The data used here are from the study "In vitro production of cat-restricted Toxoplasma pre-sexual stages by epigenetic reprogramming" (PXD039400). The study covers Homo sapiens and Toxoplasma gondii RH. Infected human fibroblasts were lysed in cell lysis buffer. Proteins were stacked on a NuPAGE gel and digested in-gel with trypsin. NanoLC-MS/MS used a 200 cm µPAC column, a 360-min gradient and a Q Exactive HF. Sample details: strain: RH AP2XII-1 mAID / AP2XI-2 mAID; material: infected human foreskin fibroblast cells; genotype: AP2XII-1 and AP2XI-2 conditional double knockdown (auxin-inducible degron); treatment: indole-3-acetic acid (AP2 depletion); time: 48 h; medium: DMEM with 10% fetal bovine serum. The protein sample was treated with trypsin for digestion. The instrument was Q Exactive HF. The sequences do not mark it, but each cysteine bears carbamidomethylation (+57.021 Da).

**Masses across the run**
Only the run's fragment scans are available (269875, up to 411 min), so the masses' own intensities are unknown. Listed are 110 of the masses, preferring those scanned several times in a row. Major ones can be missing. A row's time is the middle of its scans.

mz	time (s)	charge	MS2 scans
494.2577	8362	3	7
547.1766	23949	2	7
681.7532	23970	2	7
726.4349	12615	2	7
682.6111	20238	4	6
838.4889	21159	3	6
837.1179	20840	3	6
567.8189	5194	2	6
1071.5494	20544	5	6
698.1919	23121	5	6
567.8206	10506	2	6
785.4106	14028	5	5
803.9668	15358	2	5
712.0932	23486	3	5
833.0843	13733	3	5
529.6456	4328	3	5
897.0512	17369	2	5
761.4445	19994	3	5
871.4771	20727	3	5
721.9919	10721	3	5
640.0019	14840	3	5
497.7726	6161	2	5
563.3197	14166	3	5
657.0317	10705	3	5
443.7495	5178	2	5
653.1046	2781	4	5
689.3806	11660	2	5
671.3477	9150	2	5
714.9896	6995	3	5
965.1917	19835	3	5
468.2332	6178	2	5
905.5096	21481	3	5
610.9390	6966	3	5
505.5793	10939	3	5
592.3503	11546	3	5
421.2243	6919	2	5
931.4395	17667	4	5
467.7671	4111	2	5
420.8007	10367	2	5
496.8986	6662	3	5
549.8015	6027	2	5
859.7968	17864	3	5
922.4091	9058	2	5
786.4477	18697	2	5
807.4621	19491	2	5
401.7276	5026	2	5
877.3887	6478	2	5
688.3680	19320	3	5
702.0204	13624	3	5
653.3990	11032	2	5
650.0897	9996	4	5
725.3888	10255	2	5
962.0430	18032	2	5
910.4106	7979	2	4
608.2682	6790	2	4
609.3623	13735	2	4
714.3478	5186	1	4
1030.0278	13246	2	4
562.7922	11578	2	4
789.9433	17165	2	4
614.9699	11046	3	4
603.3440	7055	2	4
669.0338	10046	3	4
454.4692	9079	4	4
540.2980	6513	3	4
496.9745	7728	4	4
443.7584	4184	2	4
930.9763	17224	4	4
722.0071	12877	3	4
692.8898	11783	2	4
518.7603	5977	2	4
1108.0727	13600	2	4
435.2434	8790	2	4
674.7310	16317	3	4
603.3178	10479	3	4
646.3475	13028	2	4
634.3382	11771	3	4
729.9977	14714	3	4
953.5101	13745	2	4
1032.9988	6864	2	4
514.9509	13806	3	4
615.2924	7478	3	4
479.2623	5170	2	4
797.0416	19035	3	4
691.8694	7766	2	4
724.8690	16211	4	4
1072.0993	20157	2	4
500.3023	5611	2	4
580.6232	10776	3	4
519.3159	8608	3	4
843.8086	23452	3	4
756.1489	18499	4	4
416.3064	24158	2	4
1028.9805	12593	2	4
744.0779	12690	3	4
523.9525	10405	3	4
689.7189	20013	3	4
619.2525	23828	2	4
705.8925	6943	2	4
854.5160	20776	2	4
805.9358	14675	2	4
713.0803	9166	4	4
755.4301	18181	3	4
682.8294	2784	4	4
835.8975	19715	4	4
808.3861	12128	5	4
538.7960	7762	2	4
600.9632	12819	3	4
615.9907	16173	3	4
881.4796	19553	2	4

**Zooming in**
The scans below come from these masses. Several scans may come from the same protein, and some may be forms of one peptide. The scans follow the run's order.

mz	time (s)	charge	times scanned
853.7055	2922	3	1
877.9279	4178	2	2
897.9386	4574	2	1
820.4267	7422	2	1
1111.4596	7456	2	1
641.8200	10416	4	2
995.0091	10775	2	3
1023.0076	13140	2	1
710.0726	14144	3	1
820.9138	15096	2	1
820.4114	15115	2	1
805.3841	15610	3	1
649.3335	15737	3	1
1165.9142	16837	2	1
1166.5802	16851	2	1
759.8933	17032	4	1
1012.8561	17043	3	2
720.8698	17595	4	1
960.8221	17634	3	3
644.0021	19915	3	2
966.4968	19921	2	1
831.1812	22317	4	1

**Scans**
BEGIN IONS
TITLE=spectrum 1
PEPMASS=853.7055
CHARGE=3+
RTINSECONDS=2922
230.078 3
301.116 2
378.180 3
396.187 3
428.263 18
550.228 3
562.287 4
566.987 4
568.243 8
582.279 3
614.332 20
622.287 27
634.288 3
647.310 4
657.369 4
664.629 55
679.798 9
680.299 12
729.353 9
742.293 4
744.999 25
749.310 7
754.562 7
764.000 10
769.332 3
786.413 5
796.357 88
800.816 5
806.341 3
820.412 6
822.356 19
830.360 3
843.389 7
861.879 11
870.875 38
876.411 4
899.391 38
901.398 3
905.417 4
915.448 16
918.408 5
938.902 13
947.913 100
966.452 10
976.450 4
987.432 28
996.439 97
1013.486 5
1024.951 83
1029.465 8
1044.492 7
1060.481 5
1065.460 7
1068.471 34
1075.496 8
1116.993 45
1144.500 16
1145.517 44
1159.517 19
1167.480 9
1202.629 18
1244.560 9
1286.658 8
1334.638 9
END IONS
Sequences that fit:
1. GDPGPSGPPGPP(ox)GDDGERGDDGEVGPR (prob. 70%)
Protein: Collagen alpha-1(V) chain (COL5A1, P20908, Homo sapiens), if the peptide is right
Fragment annotation:
* 428.263 = y4
* 614.332 = y6
* 729.353 = y7
* 901.398 = y9
* 622.287 = y12^2+
* 679.798 = y13^2+
* 822.356 = y16^2+
* 870.875 = y17^2+
* 899.391 = y18^2+
* 947.913 = y19^2+
* 996.439 = y20^2+
* 1024.951 = y21^2+
* 1068.471 = y22^2+
* 1116.993 = y23^2+
* 1145.517 = y24^2+
* 764.000 = y24^3+
* 796.357 = y25^3+
* 568.243 = b7
* 1029.465 = b12
* 861.879 = y17-H2O^2+
* 938.902 = y19-H2O^2+
* 987.432 = y20-H2O^2+
* 550.228 = b7-H2O
* 396.187 = internal PGPSG
* 680.299 = y13^2+ 13C

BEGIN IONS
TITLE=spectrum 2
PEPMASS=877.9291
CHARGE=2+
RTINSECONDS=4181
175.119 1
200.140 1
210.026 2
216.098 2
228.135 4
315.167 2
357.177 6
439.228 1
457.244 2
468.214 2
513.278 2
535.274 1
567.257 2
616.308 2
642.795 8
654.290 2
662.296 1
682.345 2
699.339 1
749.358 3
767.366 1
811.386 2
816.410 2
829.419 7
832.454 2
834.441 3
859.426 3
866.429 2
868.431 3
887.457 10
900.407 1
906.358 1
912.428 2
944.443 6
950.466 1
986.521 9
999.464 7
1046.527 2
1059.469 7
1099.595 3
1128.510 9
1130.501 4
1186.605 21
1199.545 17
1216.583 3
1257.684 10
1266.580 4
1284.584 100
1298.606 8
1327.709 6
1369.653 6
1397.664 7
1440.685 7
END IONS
Sequences that fit:
1. SQVAAVAESTEFTEASK (prob. 99%)
Protein: Putative rRNA methyltransferase (TGRH88_022660, Q1JST4, Toxoplasma gondii)
Fragment annotation:
* 535.274 = y5
* 682.345 = y6
* 811.386 = y7
* 912.428 = y8
* 999.464 = y9
* 1128.510 = y10
* 1199.545 = y11
* 1298.606 = y12
* 1369.653 = y13
* 1440.685 = y14
* 216.098 = b2
* 315.167 = b3
* 457.244 = b5
* 439.228 = b5-H2O
Probably co-isolated: ATADHASLVASLSPQER (2+, m/z 876.95): y1 175.119, b6 567.257, y5 616.308, b7 654.290, b8 767.366, y8 887.457, y12 1257.684

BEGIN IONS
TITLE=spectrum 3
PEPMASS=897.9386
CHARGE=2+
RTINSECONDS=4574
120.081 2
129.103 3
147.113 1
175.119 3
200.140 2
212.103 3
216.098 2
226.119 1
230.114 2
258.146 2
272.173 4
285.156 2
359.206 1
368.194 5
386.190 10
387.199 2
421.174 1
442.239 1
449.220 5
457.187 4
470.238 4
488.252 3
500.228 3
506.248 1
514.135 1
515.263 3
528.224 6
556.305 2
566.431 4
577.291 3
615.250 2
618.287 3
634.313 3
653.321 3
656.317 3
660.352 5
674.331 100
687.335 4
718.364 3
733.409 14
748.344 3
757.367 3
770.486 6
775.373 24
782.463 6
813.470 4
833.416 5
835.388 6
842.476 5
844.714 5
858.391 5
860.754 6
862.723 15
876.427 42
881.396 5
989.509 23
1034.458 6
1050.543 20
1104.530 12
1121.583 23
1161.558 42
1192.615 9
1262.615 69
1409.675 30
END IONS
Sequences that fit:
1. GVQTFTGDITTPQCAAK (prob. 99%)
Protein: Putative rRNA methyltransferase (TGRH88_022660, Q1JST4, Toxoplasma gondii)
Fragment annotation:
* 147.113 = y1
* 449.220 = y4
* 674.331 = y6
* 775.373 = y7
* 876.427 = y8
* 989.509 = y9
* 1104.530 = y10
* 1161.558 = y11
* 1262.615 = y12
* 1409.675 = y13
* 285.156 = b3
* 634.313 = b6
* 200.140 = y2-H2O
* 757.367 = y7-H2O
* 368.194 = b4-H2O
* 515.263 = b5-H2O
* 129.103 = a2
* 212.103 = internal QT-H2O
* 226.119 = internal PQ
* 230.114 = internal QT
* 421.174 = internal FTGD
* 457.187 = internal PQCA
* 528.224 = internal PQCAA
* 120.081 = immonium F

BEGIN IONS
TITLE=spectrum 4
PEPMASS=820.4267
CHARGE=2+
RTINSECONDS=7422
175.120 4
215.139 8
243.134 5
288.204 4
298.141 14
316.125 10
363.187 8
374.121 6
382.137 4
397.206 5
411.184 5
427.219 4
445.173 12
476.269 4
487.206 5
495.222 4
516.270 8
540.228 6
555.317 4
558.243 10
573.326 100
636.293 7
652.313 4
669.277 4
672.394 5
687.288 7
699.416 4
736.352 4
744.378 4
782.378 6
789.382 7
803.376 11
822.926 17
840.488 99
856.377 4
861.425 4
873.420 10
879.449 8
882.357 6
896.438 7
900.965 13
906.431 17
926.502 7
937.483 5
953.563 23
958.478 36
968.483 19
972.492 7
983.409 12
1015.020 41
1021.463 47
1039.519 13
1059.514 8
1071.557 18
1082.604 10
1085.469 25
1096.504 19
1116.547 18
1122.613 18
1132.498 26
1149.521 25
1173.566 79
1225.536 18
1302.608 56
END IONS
Sequences that fit:
1. ELADEELPAVPLSEK (prob. 99%)
Protein: Putative rRNA methyltransferase (TGRH88_022660, Q1JST4, Toxoplasma gondii)
Fragment annotation:
* 363.187 = y3
* 476.269 = y4
* 573.326 = y5
* 672.394 = y6
* 840.488 = y8
* 953.563 = y9
* 1082.604 = y10
* 243.134 = b2
* 558.243 = b5
* 687.288 = b6
* 555.317 = y5-H2O
* 411.184 = b4-H2O
* 540.228 = b5-H2O
* 669.277 = b6-H2O
* 215.139 = a2
* 374.121 = internal DEE
* 427.219 = internal PLSE
* 487.206 = internal DEEL
Probably co-isolated: TAEADLYPAEVEGGSVEEVHGFR (3+, m/z 821.39): y1 175.120, y4 516.270, y6 744.378, y7 873.420, y8 972.492, y10 1116.547, y11 1173.566, y12 1302.608

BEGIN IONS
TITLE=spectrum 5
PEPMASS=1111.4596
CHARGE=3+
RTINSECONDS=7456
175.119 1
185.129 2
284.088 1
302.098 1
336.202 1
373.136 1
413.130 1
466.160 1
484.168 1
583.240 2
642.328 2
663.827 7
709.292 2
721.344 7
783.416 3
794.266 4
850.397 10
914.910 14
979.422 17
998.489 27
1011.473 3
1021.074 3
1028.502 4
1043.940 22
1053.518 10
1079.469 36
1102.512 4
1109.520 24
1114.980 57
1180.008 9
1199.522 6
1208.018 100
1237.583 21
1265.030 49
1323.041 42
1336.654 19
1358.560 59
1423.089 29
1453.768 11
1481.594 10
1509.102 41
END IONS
Sequences that fit:
1. LAEGDEADDGEAAEEEEEDEEREGIFFGSR isolated at M+2 (prob. 99%)
Protein: Putative rRNA methyltransferase (TGRH88_022660, Q1JST4, Toxoplasma gondii)
Fragment annotation:
* 175.119 = y1
* 783.416 = y7
* 663.827 = y11^2+
* 721.344 = y12^2+
* 850.397 = y14^2+
* 914.910 = y15^2+
* 979.422 = y16^2+
* 1043.940 = y17^2+
* 1079.469 = y18^2+
* 1114.980 = y19^2+
* 1208.018 = y21^2+
* 1323.041 = y23^2+
* 1358.560 = y24^2+
* 1423.089 = y25^2+
* 1509.102 = y27^2+
* 185.129 = b2
* 1199.522 = y21-NH3^2+
* 284.088 = internal EGD-H2O
* 302.098 = internal EGD
* 373.136 = internal AEGD

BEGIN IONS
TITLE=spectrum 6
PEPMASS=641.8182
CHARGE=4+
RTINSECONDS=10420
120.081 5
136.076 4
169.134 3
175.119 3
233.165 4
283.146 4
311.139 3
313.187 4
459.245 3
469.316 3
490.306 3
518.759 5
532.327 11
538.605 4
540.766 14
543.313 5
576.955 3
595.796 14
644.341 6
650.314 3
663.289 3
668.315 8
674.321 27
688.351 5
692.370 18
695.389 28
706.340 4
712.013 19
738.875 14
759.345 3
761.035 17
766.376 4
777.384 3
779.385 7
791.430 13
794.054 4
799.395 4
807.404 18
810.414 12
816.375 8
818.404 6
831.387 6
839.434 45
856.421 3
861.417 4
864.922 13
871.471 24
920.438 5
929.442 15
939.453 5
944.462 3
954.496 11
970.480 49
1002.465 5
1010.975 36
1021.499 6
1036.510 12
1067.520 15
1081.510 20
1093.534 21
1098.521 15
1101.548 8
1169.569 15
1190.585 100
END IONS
Sequences that fit:
1. SPVFLYEDHTGKPGPEDYPLFR (prob. 99%)
Protein: Collagen alpha-1(V) chain (COL5A1, P20908, Homo sapiens)
Fragment annotation:
* 175.119 = y1
* 532.327 = y4
* 695.389 = y5
* 810.414 = y6
* 939.453 = y7
* 1036.510 = y8
* 518.759 = y8^2+
* 1093.534 = y9
* 1190.585 = y10
* 595.796 = y10^2+
* 688.351 = y12^2+
* 738.875 = y13^2+
* 807.404 = y14^2+
* 538.605 = y14^3+
* 864.922 = y15^2+
* 576.955 = y15^3+
* 929.442 = y16^2+
* 1010.975 = y17^2+
* 674.321 = y17^3+
* 1067.520 = y18^2+
* 712.013 = y18^3+
* 761.035 = y19^3+
* 794.054 = y20^3+
* 920.438 = y16-H2O^2+
* 1002.465 = y17-NH3^2+
* 818.404 = b7-H2O
* 120.081 = immonium F
* 136.076 = immonium Y

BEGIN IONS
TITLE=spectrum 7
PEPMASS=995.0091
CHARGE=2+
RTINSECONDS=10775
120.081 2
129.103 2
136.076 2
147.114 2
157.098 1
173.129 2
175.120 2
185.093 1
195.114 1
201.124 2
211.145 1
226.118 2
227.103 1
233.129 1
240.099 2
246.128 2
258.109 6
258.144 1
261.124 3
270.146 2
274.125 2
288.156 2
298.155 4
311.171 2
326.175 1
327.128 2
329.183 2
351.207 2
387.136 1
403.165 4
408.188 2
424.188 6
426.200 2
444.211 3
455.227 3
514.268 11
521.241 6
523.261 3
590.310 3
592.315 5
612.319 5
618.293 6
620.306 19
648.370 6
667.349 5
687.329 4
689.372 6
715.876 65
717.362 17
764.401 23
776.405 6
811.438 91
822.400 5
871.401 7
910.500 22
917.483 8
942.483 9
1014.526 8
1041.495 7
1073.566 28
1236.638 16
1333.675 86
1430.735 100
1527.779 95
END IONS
Sequences that fit:
1. SSTVSPPPYYVPTVYGFK (prob. 99%)
Protein: Casein kinase II subunit beta (BN1205_015820, B9Q595, Toxoplasma gondii)
Fragment annotation:
* 147.114 = y1
* 351.207 = y3
* 514.268 = y4
* 811.438 = y7
* 910.500 = y8
* 1073.566 = y9
* 1236.638 = y10
* 1333.675 = y11
* 667.349 = y11^2+
* 1430.735 = y12
* 715.876 = y12^2+
* 1527.779 = y13
* 764.401 = y13^2+
* 129.103 = y1-H2O
* 942.483 = y17-H2O^2+
* 258.109 = b3-H2O
* 444.211 = b5-H2O
* 157.098 = internal SP-CO
* 173.129 = internal TV-CO
* 185.093 = internal SP
* 195.114 = internal PP
* 201.124 = internal TV
* 233.129 = internal PY-CO
* 261.124 = internal PY
* 270.146 = internal STV-H2O
* 288.156 = internal STV
* 424.188 = internal PYY
* 455.227 = internal PPPY
* 521.241 = internal PPYY
* 618.293 = internal PPPYY
* 620.306 = internal PPYYV
* 717.362 = internal PPPYYV
* 120.081 = immonium F
* 136.076 = immonium Y

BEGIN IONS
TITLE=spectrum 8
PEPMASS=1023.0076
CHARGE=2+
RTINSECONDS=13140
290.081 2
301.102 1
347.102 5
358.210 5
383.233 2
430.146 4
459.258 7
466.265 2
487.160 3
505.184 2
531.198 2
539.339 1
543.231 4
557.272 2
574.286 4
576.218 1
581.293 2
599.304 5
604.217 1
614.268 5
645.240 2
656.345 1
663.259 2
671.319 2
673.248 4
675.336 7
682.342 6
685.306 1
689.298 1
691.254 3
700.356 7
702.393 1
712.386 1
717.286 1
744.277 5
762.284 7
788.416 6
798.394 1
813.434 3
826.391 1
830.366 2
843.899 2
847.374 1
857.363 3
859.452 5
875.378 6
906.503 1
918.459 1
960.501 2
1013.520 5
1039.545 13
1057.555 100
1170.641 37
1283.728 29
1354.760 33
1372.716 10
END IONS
Sequences that fit:
1. SACEGWALLPTALTDTPNK (prob. 99%)
Protein: Casein kinase II subunit beta (BN1205_015820, B9Q595, Toxoplasma gondii)
Fragment annotation:
* 358.210 = y3
* 459.258 = y4
* 574.286 = y5
* 675.336 = y6
* 788.416 = y7
* 859.452 = y8
* 960.501 = y9
* 1057.555 = y10
* 1170.641 = y11
* 1283.728 = y12
* 1354.760 = y13
* 691.254 = b6
* 762.284 = b7
* 875.378 = b8
* 1039.545 = y10-H2O
* 301.102 = b3-H2O
* 430.146 = b4-H2O
* 487.160 = b5-H2O
* 673.248 = b6-H2O
* 744.277 = b7-H2O
* 857.363 = b8-H2O
* 663.259 = a6
* 847.374 = a8
* 290.081 = internal CE
* 347.102 = internal CEG
* 383.233 = internal LPTA
* 599.304 = internal PTALTD

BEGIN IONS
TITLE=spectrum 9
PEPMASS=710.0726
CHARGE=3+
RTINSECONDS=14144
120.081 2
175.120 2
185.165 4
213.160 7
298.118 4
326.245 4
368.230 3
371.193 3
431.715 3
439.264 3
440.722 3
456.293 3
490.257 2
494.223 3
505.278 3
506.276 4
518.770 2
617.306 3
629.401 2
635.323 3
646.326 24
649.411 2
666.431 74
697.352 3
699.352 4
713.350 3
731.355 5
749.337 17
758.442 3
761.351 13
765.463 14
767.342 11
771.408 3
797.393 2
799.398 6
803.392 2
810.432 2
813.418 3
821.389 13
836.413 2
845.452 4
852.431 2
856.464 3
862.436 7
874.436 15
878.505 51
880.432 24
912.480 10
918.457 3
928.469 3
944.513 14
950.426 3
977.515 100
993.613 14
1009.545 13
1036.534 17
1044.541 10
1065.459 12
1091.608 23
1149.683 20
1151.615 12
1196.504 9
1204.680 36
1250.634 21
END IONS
Sequences that fit:
1. HCPVATTIVGVDLVPIAPIR (prob. 99%)
Protein: Putative rRNA methyltransferase (TGRH88_022660, Q1JST4, Toxoplasma gondii)
Fragment annotation:
* 175.120 = y1
* 456.293 = y4
* 666.431 = y6
* 993.613 = y9
* 1149.683 = y11
* 494.223 = b4
* 767.342 = b7
* 880.432 = b8
* 440.722 = b8^2+
* 490.257 = b9^2+
* 1036.534 = b10
* 518.770 = b10^2+
* 1250.634 = b12
* 368.230 = y3-NH3
* 439.264 = y4-NH3
* 649.411 = y6-NH3
* 749.337 = b7-H2O
* 862.436 = b8-H2O
* 431.715 = b8-H2O^2+
* 771.408 = b15-H2O^2+
* 371.193 = internal VGVD

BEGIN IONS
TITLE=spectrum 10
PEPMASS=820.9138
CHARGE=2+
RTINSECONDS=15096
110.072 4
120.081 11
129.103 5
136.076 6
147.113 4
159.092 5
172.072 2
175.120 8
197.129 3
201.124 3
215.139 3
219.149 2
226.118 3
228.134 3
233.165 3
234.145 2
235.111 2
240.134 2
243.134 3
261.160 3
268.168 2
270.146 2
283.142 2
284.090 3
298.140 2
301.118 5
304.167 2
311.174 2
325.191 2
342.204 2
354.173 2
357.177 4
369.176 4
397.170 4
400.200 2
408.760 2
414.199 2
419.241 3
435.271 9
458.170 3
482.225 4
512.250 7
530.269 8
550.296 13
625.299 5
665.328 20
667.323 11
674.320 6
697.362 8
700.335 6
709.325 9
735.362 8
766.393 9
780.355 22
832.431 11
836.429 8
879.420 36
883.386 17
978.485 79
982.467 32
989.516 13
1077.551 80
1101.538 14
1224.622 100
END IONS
Sequences that fit:
1. GNELFVVVDDDFIR isolated at M+3 (prob. 99%)
Protein: Casein kinase II subunit beta (BN1205_015820, B9Q595, Toxoplasma gondii)
Fragment annotation:
* 175.120 = y1
* 435.271 = y3
* 550.296 = y4
* 665.328 = y5
* 780.355 = y6
* 879.420 = y7
* 978.485 = y8
* 1077.551 = y9
* 1224.622 = y10
* 172.072 = b2
* 301.118 = b3
* 414.199 = b4
* 530.269 = y9-H2O^2+
* 284.090 = b3-NH3
* 397.170 = b4-NH3
* 215.139 = internal EL-CO
* 233.165 = internal LF-CO
* 243.134 = internal EL
* 261.160 = internal LF
* 357.177 = internal NEL
* 120.081 = immonium F

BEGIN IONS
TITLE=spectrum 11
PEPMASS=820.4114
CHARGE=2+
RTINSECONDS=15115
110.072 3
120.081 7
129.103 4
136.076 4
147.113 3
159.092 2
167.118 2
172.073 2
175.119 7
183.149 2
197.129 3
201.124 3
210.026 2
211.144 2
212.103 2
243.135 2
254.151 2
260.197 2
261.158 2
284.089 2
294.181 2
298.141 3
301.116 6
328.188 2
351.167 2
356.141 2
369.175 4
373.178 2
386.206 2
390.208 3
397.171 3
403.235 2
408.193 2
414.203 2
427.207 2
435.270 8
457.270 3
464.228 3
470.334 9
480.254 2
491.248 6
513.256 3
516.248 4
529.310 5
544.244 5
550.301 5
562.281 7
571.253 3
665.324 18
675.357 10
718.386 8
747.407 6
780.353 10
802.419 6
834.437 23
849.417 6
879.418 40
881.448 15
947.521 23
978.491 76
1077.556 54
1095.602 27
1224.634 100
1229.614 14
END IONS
Sequences that fit:
1. GNELFVVVDDDFIR isolated at M+2 (prob. 90%)
Protein: Casein kinase II subunit beta (BN1205_015820, B9Q595, Toxoplasma gondii)
Fragment annotation:
* 175.119 = y1
* 435.270 = y3
* 550.301 = y4
* 665.324 = y5
* 780.353 = y6
* 879.418 = y7
* 978.491 = y8
* 1077.556 = y9
* 1224.634 = y10
* 172.073 = b2
* 301.116 = b3
* 414.203 = b4
* 284.089 = b3-NH3
* 397.171 = b4-NH3
* 544.244 = b5-NH3
* 386.206 = a4
* 243.135 = internal EL
* 261.158 = internal LF
* 120.081 = immonium F

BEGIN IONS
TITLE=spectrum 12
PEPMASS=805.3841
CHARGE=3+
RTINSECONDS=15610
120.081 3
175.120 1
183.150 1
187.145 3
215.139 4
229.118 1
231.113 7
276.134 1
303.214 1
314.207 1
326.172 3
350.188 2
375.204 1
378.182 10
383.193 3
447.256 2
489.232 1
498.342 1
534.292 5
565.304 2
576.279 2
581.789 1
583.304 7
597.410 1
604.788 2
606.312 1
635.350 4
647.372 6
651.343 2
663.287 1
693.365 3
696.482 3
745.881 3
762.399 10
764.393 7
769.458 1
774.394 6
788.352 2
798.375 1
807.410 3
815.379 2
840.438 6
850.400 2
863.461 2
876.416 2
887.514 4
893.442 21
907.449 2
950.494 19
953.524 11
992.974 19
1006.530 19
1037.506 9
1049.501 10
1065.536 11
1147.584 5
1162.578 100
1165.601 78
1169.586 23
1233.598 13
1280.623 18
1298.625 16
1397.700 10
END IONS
Sequences that fit:
1. GAFFDEAEGPLDPDLFQFDRK (prob. 99%)
Protein: Putative rRNA methyltransferase (TGRH88_022660, Q1JST4, Toxoplasma gondii)
Fragment annotation:
* 303.214 = y2
* 565.304 = y4
* 693.365 = y5
* 840.438 = y6
* 953.524 = y7
* 1165.601 = y9
* 583.304 = y9^2+
* 1280.623 = y10
* 745.881 = y12^2+
* 774.394 = y13^2+
* 276.134 = b3
* 1147.584 = y9-H2O
* 326.172 = internal PLD
* 383.193 = internal GPLD
* 120.081 = immonium F

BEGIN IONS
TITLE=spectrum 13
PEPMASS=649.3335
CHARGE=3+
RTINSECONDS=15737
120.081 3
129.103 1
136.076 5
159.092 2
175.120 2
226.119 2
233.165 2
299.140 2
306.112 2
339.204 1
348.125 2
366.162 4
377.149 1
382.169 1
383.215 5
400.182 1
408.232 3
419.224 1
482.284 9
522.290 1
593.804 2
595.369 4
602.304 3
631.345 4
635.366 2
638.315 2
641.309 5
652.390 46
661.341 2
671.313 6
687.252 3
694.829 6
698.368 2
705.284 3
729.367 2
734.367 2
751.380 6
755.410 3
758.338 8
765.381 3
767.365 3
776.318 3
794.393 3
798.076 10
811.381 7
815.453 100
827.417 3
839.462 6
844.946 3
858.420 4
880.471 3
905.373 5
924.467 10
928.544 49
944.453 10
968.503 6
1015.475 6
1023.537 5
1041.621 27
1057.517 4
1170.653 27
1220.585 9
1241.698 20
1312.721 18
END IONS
Sequences that fit:
1. SAM(ox)AEQAAELLYGLVHAR (prob. 99%)
Protein: Casein kinase II subunit beta (BN1205_015820, B9Q595, Toxoplasma gondii)
Fragment annotation:
* 175.120 = y1
* 383.215 = y3
* 482.284 = y4
* 595.369 = y5
* 652.390 = y6
* 815.453 = y7
* 408.232 = y7^2+
* 928.544 = y8
* 1041.621 = y9
* 1170.653 = y10
* 1241.698 = y11
* 1312.721 = y12
* 306.112 = b3
* 377.149 = b4
* 705.284 = b7
* 776.318 = b8
* 905.373 = b9
* 635.366 = y6-NH3
* 348.125 = internal M(ox)AE
* 400.182 = internal AEQA
* 136.076 = immonium Y

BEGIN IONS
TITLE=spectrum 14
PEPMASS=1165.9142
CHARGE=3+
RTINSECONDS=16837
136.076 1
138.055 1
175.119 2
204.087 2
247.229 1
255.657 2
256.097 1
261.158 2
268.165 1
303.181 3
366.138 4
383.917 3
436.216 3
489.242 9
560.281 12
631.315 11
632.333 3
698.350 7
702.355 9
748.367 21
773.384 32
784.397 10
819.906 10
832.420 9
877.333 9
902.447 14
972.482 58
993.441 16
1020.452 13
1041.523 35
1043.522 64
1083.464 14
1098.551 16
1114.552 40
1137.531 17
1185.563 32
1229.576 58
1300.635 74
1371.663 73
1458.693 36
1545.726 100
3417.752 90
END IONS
Sequences that fit:
1. AEEEREALLGSPAAAAAAAGISSAADAAAQAAAAGEAGR isolated at M+1 (prob. 99%)
Protein: Casein kinase II subunit beta (BN1205_015820, B9Q595, Toxoplasma gondii)
Fragment annotation:
* 175.119 = y1
* 303.181 = y3
* 489.242 = y5
* 560.281 = y6
* 631.315 = y7
* 702.355 = y8
* 773.384 = y9
* 972.482 = y11
* 1043.522 = y12
* 1114.552 = y13
* 1229.576 = y14
* 1300.635 = y15
* 1371.663 = y16
* 1458.693 = y17
* 1545.726 = y18
* 1041.523 = b9
* 1098.551 = b10
* 1185.563 = b11
* 748.367 = b15^2+

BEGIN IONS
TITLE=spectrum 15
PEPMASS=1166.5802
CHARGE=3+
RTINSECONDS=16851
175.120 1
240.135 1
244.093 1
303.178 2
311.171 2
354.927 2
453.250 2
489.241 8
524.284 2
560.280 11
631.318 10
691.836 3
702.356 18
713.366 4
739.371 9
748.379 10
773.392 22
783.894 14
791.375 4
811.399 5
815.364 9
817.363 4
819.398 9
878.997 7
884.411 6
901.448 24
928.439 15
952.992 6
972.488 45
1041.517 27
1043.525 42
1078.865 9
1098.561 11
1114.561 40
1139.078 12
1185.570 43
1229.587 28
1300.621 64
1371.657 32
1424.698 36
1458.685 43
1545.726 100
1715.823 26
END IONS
Sequences that fit:
1. AEEEREALLGSPAAAAAAAGISSAADAAAQAAAAGEAGR isolated at M+3 (prob. 99%)
Protein: Casein kinase II subunit beta (BN1205_015820, B9Q595, Toxoplasma gondii)
Fragment annotation:
* 175.120 = y1
* 303.178 = y3
* 489.241 = y5
* 560.280 = y6
* 631.318 = y7
* 702.356 = y8
* 773.392 = y9
* 901.448 = y10
* 972.488 = y11
* 1043.525 = y12
* 1114.561 = y13
* 1229.587 = y14
* 1300.621 = y15
* 1371.657 = y16
* 1458.685 = y17
* 1545.726 = y18
* 1715.823 = y20
* 815.364 = b7
* 928.439 = b8
* 1041.517 = b9
* 1098.561 = b10
* 1185.570 = b11
* 1424.698 = b14
* 748.379 = b15^2+
* 783.894 = b16^2+
* 819.398 = b17^2+
* 884.411 = y10-NH3
* 739.371 = b15-H2O^2+
* 240.135 = internal PAA
* 311.171 = internal PAAA
* 453.250 = internal PAAAAA

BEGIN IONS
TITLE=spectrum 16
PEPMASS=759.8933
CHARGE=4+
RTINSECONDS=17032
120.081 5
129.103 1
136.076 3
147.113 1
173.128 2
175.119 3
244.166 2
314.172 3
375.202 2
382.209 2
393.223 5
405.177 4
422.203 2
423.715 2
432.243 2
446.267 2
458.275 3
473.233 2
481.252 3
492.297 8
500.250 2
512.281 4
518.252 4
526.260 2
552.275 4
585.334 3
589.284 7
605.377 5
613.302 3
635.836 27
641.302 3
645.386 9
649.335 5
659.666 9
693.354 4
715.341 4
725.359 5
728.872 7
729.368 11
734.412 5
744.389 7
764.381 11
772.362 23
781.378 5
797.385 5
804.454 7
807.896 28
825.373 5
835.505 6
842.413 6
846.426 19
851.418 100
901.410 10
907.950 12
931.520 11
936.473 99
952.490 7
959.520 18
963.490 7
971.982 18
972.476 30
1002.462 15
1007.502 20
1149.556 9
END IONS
Sequences that fit:
1. EALLGSPAAAAAAAGISSAADAAAQAAAAGEAGRR (prob. 90%)
Protein: Casein kinase II subunit beta (BN1205_015820, B9Q595, Toxoplasma gondii)
Fragment annotation:
* 175.119 = y1
* 635.836 = y14^2+
* 693.354 = y15^2+
* 728.872 = y16^2+
* 764.381 = y17^2+
* 807.896 = y18^2+
* 851.418 = y19^2+
* 907.950 = y20^2+
* 936.473 = y21^2+
* 971.982 = y22^2+
* 1007.502 = y23^2+
* 314.172 = b3
* 842.413 = y19-H2O^2+
* 963.490 = y22-NH3^2+
* 382.209 = internal PAAAA
* 729.368 = y16^2+ 13C
* 972.476 = y22^2+ 13C

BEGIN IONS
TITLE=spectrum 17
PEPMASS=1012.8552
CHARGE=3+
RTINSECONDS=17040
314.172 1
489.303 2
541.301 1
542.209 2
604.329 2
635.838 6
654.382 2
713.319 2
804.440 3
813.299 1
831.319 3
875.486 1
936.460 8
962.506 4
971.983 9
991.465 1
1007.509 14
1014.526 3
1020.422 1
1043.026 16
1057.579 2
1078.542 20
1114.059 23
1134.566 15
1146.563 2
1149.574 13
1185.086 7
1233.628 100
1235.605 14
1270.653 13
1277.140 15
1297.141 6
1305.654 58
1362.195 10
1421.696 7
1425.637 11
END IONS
Same neutral mass as scan 16, in a different charge state and at about the same time. Shared peaks include that scan's b3, y14^2+, y21^2+, y22^2+ and y23^2+.
Sequences that fit:
1. EALLGSPAAAAAAAGISSAADAAAQAAAAGEAGRR (prob. 90%)
Protein: Casein kinase II subunit beta (BN1205_015820, B9Q595, Toxoplasma gondii)
Fragment annotation:
* 1270.653 = y14
* 635.838 = y14^2+
* 936.460 = y21^2+
* 971.983 = y22^2+
* 1007.509 = y23^2+
* 1043.026 = y24^2+
* 1078.542 = y25^2+
* 1114.059 = y26^2+
* 1149.574 = y27^2+
* 1185.086 = y28^2+
* 1233.628 = y29^2+
* 1277.140 = y30^2+
* 1305.654 = y31^2+
* 1362.195 = y32^2+
* 314.172 = b3
* 1297.141 = y31-NH3^2+

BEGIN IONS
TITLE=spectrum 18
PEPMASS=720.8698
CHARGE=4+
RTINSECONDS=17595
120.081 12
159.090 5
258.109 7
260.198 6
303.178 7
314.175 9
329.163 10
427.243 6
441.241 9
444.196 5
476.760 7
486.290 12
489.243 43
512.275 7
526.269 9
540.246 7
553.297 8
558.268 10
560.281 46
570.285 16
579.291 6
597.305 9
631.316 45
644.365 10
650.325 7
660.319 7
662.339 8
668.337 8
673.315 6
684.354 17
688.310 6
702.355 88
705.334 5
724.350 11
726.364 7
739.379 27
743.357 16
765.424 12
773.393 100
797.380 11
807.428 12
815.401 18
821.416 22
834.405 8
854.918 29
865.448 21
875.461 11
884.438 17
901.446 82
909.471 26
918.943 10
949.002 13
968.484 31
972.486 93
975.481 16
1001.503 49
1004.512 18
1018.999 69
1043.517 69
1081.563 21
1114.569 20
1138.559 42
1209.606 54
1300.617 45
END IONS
Sequences that fit:
1. EALLGSPAAAAAAAGISSAADAAAQAAAAGEAGR (prob. 90%)
Protein: Casein kinase II subunit beta (BN1205_015820, B9Q595, Toxoplasma gondii)
Fragment annotation:
* 303.178 = y3
* 489.243 = y5
* 560.281 = y6
* 631.316 = y7
* 702.355 = y8
* 773.393 = y9
* 901.446 = y10
* 972.486 = y11
* 1043.517 = y12
* 1114.569 = y13
* 1300.617 = y15
* 314.175 = b3
* 684.354 = y8-H2O
* 553.297 = b6-H2O
* 258.109 = internal AAD
Probably co-isolated: AGTFQAFEQFGQQLLAHGHYASPEIK (4+, m/z 719.61): y2 260.198, y4 486.290, y6 644.365, y7 807.428, y9 1001.503, y10 1138.559, y11 1209.606

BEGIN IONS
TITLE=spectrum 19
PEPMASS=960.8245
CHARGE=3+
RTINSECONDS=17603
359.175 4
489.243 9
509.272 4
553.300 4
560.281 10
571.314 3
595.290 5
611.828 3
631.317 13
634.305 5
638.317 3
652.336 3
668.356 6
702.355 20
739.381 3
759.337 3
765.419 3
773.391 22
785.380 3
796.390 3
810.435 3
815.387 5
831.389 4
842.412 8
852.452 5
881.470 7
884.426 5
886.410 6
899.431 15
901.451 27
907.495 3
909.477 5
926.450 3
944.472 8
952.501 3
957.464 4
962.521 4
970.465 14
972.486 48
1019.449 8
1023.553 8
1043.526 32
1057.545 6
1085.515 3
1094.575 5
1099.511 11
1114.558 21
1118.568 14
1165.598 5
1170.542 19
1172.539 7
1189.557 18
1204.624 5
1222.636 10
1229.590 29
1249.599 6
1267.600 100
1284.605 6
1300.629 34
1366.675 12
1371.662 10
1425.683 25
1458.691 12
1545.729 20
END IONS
Same neutral mass as scan 18, in a different charge state and at about the same time. Recurring here: that scan's y7, y8, y9, y10, y11, y12, y13 and y15.
Sequences that fit:
1. EALLGSPAAAAAAAGISSAADAAAQAAAAGEAGR (prob. 99%)
Protein: Casein kinase II subunit beta (BN1205_015820, B9Q595, Toxoplasma gondii)
Fragment annotation:
* 489.243 = y5
* 560.281 = y6
* 631.317 = y7
* 702.355 = y8
* 773.391 = y9
* 901.451 = y10
* 972.486 = y11
* 1043.526 = y12
* 1114.558 = y13
* 1229.590 = y14
* 1300.629 = y15
* 1371.662 = y16
* 1458.691 = y17
* 1545.729 = y18
* 571.314 = b6
* 668.356 = b7
* 810.435 = b9
* 881.470 = b10
* 952.501 = b11
* 1023.553 = b12
* 1094.575 = b13
* 1222.636 = b15
* 884.426 = y10-NH3
* 553.300 = b6-H2O
* 1204.624 = b15-H2O
Probably co-isolated: NMITGTSQADVALLVVPAEAGGFEGAFSK (3+, m/z 960.82): b3 359.175, y5 509.272, y6 638.317, y7 785.380, y9 899.431, y10 970.465, b10 1019.449, y11 1099.511, y12 1170.542, b12 1189.557, y13 1267.600

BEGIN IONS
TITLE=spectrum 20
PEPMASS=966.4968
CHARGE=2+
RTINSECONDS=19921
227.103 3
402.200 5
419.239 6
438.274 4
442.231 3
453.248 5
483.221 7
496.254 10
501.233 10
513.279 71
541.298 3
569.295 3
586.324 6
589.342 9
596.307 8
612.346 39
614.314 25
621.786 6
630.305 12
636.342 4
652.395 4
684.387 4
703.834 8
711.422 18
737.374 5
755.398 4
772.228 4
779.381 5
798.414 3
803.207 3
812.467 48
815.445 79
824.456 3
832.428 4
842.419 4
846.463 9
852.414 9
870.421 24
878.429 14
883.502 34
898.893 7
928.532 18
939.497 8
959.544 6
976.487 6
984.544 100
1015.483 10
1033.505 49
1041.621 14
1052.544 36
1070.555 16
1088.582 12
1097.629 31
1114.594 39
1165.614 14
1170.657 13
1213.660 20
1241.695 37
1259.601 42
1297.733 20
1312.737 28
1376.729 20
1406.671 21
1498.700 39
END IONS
Sequences that fit:
1. SAMAEQAAELLYGLVHAR isolated at M+2 (prob. 50%)
2. SAMAEQ(deam)AAELLYGLVHAR isolated at M+1 (prob. 5%)
The extra dalton could be deamidation or an isotope peak.
Protein: Casein kinase II subunit beta (BN1205_015820, B9Q595, Toxoplasma gondii), if the peptide is right
Fragment annotation, taking the likeliest candidate:
* 652.395 = y6
* 815.445 = y7
* 928.532 = y8
* 1041.621 = y9
* 1170.657 = y10
* 1241.695 = y11
* 1312.737 = y12
* 878.429 = b17^2+
* 798.414 = y7-NH3
* 612.346 = y11-H2O^2+

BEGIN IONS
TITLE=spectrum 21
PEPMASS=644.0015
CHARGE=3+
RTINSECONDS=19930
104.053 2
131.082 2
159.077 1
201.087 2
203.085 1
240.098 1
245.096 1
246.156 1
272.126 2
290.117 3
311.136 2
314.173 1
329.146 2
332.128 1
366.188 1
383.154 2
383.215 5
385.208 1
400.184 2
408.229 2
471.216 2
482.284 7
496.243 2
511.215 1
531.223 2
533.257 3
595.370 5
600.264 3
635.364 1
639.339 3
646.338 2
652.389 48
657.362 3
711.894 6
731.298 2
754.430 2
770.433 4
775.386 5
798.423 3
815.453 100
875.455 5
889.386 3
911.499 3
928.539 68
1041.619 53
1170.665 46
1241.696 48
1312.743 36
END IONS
Against scan 13, the neutral mass is about 16.00 Da lighter. Recurring here: scan 13's y6, y7, y7^2+, y8, y9, y10, y11 and y12. Moved by the same mass: scan 13's b3 to 290.117.
Sequences that fit:
1. SAMAEQAAELLYGLVHAR (prob. 99%)
Protein: Casein kinase II subunit beta (BN1205_015820, B9Q595, Toxoplasma gondii)
Fragment annotation:
* 246.156 = y2
* 383.215 = y3
* 482.284 = y4
* 595.370 = y5
* 652.389 = y6
* 815.453 = y7
* 408.229 = y7^2+
* 928.539 = y8
* 1041.619 = y9
* 1170.665 = y10
* 1241.696 = y11
* 1312.743 = y12
* 159.077 = b2
* 290.117 = b3
* 366.188 = y3-NH3
* 635.364 = y6-NH3
* 798.423 = y7-NH3
* 911.499 = y8-NH3
* 711.894 = y13-H2O^2+
* 131.082 = a2
* 201.087 = internal AE
* 203.085 = internal AM
* 272.126 = internal AAE
* 311.136 = internal AEQ-H2O
* 314.173 = internal AEL
* 329.146 = internal AEQ
* 332.128 = internal MAE
* 385.208 = internal AAEL
* 400.184 = internal AEQA
* 104.053 = immonium M

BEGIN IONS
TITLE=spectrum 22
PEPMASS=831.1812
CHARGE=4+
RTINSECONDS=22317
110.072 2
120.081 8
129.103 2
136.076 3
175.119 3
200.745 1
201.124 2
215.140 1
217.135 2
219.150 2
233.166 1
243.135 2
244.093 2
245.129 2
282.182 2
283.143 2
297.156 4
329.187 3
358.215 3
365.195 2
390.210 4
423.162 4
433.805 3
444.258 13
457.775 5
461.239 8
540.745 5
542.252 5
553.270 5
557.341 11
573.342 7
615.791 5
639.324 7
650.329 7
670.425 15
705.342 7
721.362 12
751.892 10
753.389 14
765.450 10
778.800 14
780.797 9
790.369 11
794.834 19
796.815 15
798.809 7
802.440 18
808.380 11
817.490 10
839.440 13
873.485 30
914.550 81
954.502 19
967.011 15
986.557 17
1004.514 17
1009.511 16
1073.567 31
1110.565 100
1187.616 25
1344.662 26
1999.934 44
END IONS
Sequences that fit:
1. LNHLDGAYFGTSIAQIFHM(ox)QFPFLLPTAR (prob. 90%)
Protein: Casein kinase II subunit beta (BN1205_015820, B9Q595, Toxoplasma gondii)
Fragment annotation:
* 175.119 = y1
* 444.258 = y4
* 557.341 = y5
* 670.425 = y6
* 817.490 = y7
* 914.550 = y8
* 457.775 = y8^2+
* 967.011 = y16^2+
* 365.195 = b3
* 297.156 = b5^2+
* 650.329 = b6
* 721.362 = b7
* 244.093 = internal DGA
* 358.215 = internal PFL
* 110.072 = immonium H
* 120.081 = immonium F
* 136.076 = immonium Y

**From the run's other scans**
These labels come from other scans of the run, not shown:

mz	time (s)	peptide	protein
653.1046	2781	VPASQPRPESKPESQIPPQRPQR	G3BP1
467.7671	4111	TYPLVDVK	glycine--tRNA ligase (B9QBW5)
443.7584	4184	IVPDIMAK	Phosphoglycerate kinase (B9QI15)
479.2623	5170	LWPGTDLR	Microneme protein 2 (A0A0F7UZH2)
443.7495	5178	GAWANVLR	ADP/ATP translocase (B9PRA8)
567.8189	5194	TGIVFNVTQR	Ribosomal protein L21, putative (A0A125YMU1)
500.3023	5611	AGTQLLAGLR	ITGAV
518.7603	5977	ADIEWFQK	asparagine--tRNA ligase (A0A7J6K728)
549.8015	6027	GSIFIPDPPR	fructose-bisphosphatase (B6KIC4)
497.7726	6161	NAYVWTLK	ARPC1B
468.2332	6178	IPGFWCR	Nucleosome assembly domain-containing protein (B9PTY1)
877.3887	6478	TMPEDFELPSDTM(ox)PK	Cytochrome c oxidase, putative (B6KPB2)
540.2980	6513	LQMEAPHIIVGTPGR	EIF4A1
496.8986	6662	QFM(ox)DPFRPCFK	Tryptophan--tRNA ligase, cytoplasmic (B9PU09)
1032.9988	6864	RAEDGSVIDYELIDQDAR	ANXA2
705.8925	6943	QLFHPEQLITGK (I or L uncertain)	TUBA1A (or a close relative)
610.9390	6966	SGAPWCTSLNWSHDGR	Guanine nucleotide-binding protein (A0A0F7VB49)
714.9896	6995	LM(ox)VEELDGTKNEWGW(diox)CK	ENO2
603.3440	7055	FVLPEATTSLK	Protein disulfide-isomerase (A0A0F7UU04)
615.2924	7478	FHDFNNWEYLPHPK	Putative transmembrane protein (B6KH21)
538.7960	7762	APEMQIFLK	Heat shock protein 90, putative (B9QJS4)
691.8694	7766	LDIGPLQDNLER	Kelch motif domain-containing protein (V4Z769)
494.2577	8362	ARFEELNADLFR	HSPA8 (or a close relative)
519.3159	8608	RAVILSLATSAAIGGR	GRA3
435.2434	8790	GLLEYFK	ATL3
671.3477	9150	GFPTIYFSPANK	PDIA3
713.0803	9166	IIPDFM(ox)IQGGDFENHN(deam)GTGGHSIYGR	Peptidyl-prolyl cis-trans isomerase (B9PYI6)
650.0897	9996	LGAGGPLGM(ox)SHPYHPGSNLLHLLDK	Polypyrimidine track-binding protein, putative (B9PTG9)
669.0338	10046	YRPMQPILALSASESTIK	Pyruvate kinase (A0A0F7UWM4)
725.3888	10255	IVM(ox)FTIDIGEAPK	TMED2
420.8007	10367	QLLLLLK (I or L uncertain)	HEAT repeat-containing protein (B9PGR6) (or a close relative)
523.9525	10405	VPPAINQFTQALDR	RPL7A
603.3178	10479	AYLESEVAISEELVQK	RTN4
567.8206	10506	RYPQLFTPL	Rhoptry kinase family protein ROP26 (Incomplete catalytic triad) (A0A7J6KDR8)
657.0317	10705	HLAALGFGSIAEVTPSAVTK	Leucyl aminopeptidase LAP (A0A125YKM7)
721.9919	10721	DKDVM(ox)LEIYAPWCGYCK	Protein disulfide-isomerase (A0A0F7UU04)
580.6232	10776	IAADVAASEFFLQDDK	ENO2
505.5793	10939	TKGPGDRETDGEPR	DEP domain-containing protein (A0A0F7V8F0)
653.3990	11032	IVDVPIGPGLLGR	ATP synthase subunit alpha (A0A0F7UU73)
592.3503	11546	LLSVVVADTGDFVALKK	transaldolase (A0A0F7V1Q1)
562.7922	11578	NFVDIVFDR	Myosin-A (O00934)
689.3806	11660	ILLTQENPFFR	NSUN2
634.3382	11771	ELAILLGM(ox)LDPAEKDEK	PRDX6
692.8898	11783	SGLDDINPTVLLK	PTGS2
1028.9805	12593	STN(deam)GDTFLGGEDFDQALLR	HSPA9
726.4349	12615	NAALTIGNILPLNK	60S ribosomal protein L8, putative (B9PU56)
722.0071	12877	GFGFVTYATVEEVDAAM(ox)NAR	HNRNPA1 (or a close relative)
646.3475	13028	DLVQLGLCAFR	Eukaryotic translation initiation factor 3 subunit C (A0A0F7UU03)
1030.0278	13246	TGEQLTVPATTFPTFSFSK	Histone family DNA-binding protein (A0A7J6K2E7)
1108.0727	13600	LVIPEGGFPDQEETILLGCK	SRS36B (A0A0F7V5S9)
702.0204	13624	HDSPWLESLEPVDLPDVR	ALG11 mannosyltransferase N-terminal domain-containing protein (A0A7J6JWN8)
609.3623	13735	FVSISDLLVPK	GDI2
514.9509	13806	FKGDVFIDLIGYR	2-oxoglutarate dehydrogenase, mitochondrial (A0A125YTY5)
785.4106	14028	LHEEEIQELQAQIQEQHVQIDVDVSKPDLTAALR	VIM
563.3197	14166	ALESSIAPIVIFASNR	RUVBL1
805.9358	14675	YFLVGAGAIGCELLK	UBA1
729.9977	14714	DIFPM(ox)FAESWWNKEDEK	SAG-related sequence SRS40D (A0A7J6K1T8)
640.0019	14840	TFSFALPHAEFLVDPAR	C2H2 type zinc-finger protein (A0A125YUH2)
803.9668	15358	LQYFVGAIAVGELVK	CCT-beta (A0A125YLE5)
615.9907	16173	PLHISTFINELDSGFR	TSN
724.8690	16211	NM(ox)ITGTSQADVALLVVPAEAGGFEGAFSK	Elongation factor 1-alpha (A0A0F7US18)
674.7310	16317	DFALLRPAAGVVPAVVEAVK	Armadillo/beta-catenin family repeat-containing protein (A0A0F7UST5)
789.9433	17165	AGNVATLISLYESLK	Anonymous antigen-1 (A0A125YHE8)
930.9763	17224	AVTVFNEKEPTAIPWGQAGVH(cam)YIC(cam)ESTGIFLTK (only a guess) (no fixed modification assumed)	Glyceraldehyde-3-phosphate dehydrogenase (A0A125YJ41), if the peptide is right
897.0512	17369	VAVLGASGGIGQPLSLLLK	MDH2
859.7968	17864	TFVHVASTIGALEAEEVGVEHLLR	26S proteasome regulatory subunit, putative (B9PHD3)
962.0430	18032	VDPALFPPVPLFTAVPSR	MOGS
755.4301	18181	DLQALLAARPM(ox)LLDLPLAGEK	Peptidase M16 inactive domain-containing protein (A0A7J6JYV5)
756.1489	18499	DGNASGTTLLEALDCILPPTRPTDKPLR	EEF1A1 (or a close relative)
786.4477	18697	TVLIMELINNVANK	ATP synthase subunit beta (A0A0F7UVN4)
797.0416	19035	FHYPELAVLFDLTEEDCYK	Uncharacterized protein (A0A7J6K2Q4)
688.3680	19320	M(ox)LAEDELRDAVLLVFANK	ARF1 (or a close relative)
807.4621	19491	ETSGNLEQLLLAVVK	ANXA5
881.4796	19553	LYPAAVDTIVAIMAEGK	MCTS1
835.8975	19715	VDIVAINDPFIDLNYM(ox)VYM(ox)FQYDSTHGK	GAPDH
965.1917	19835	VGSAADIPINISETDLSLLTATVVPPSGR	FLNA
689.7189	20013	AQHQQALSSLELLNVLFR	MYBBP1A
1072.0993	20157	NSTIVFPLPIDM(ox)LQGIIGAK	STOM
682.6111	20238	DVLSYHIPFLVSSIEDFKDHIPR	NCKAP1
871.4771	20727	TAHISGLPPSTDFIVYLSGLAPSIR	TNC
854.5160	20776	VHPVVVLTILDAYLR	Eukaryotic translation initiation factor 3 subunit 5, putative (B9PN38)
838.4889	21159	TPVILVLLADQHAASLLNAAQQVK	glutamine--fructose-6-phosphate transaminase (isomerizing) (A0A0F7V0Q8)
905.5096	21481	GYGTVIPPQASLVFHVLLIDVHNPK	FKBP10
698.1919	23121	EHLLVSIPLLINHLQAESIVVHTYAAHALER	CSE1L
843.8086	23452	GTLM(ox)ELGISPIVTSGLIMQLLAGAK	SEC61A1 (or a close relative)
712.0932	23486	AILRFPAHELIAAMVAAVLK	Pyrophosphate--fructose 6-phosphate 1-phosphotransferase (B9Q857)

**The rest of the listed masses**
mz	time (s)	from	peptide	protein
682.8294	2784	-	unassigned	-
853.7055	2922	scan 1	GDPGPSGPPGPP(ox)GDDGERGDDGEVGPR (uncertain)	COL5A1, if the peptide is right
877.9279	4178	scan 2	SQVAAVAESTEFTEASK	Putative rRNA methyltransferase (Q1JST4)
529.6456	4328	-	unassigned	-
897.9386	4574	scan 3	GVQTFTGDITTPQCAAK	Putative rRNA methyltransferase (Q1JST4)
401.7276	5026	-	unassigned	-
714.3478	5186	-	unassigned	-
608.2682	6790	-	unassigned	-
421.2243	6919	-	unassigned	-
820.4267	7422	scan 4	ELADEELPAVPLSEK	Putative rRNA methyltransferase (Q1JST4)
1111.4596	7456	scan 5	LAEGDEADDGEAAEEEEEDEEREGIFFGSR isolated at M+2	Putative rRNA methyltransferase (Q1JST4)
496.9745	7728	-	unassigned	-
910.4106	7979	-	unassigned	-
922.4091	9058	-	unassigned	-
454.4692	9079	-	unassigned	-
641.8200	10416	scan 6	SPVFLYEDHTGKPGPEDYPLFR	COL5A1
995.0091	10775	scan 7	SSTVSPPPYYVPTVYGFK	Casein kinase II subunit beta (B9Q595)
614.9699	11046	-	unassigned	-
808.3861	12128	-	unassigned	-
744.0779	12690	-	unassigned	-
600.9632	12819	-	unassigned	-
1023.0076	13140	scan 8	SACEGWALLPTALTDTPNK	Casein kinase II subunit beta (B9Q595)
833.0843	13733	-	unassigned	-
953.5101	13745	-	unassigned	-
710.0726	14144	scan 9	HCPVATTIVGVDLVPIAPIR	Putative rRNA methyltransferase (Q1JST4)
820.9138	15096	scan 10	GNELFVVVDDDFIR isolated at M+3	Casein kinase II subunit beta (B9Q595)
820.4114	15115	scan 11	GNELFVVVDDDFIR isolated at M+2	Casein kinase II subunit beta (B9Q595)
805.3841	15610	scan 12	GAFFDEAEGPLDPDLFQFDRK	Putative rRNA methyltransferase (Q1JST4)
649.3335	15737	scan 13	SAM(ox)AEQAAELLYGLVHAR	Casein kinase II subunit beta (B9Q595)
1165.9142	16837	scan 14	AEEEREALLGSPAAAAAAAGISSAADAAAQAAAAGEAGR isolated at M+1	Casein kinase II subunit beta (B9Q595)
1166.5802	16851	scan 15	AEEEREALLGSPAAAAAAAGISSAADAAAQAAAAGEAGR isolated at M+3	Casein kinase II subunit beta (B9Q595)
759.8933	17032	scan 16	EALLGSPAAAAAAAGISSAADAAAQAAAAGEAGRR	Casein kinase II subunit beta (B9Q595)
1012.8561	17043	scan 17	EALLGSPAAAAAAAGISSAADAAAQAAAAGEAGRR	Casein kinase II subunit beta (B9Q595)
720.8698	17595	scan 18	EALLGSPAAAAAAAGISSAADAAAQAAAAGEAGR	Casein kinase II subunit beta (B9Q595)
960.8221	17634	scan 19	EALLGSPAAAAAAAGISSAADAAAQAAAAGEAGR	Casein kinase II subunit beta (B9Q595)
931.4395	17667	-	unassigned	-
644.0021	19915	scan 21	SAMAEQAAELLYGLVHAR	Casein kinase II subunit beta (B9Q595)
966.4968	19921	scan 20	SAMAEQAAELLYGLVHAR isolated at M+2 (only a guess)	Casein kinase II subunit beta (B9Q595), if the peptide is right
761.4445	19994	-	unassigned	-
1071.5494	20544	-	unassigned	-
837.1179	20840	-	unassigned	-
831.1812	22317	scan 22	LNHLDGAYFGTSIAQIFHM(ox)QFPFLLPTAR	Casein kinase II subunit beta (B9Q595)
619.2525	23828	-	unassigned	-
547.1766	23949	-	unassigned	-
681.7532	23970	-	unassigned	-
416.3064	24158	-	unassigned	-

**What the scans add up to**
- Scans 2, 3, 4, 5, 9 and 12: 6 peptides of Putative rRNA methyltransferase (TGRH88_022660, Q1JST4, Toxoplasma gondii). These scans cover residues 71-107, 253-282, 460-480, 708-722 and 882-898 of its 981 residues.
- Scans 7, 8, 10, 11, 13, 14, 15, 16, 17, 18, 19, 21 and 22: 8 peptides of Casein kinase II subunit beta (BN1205_015820, B9Q595, Toxoplasma gondii). These scans cover residues 69-82, 122-139, 165-183, 205-251 and 276-315 of its 315 residues. Scan 20 may belong here too.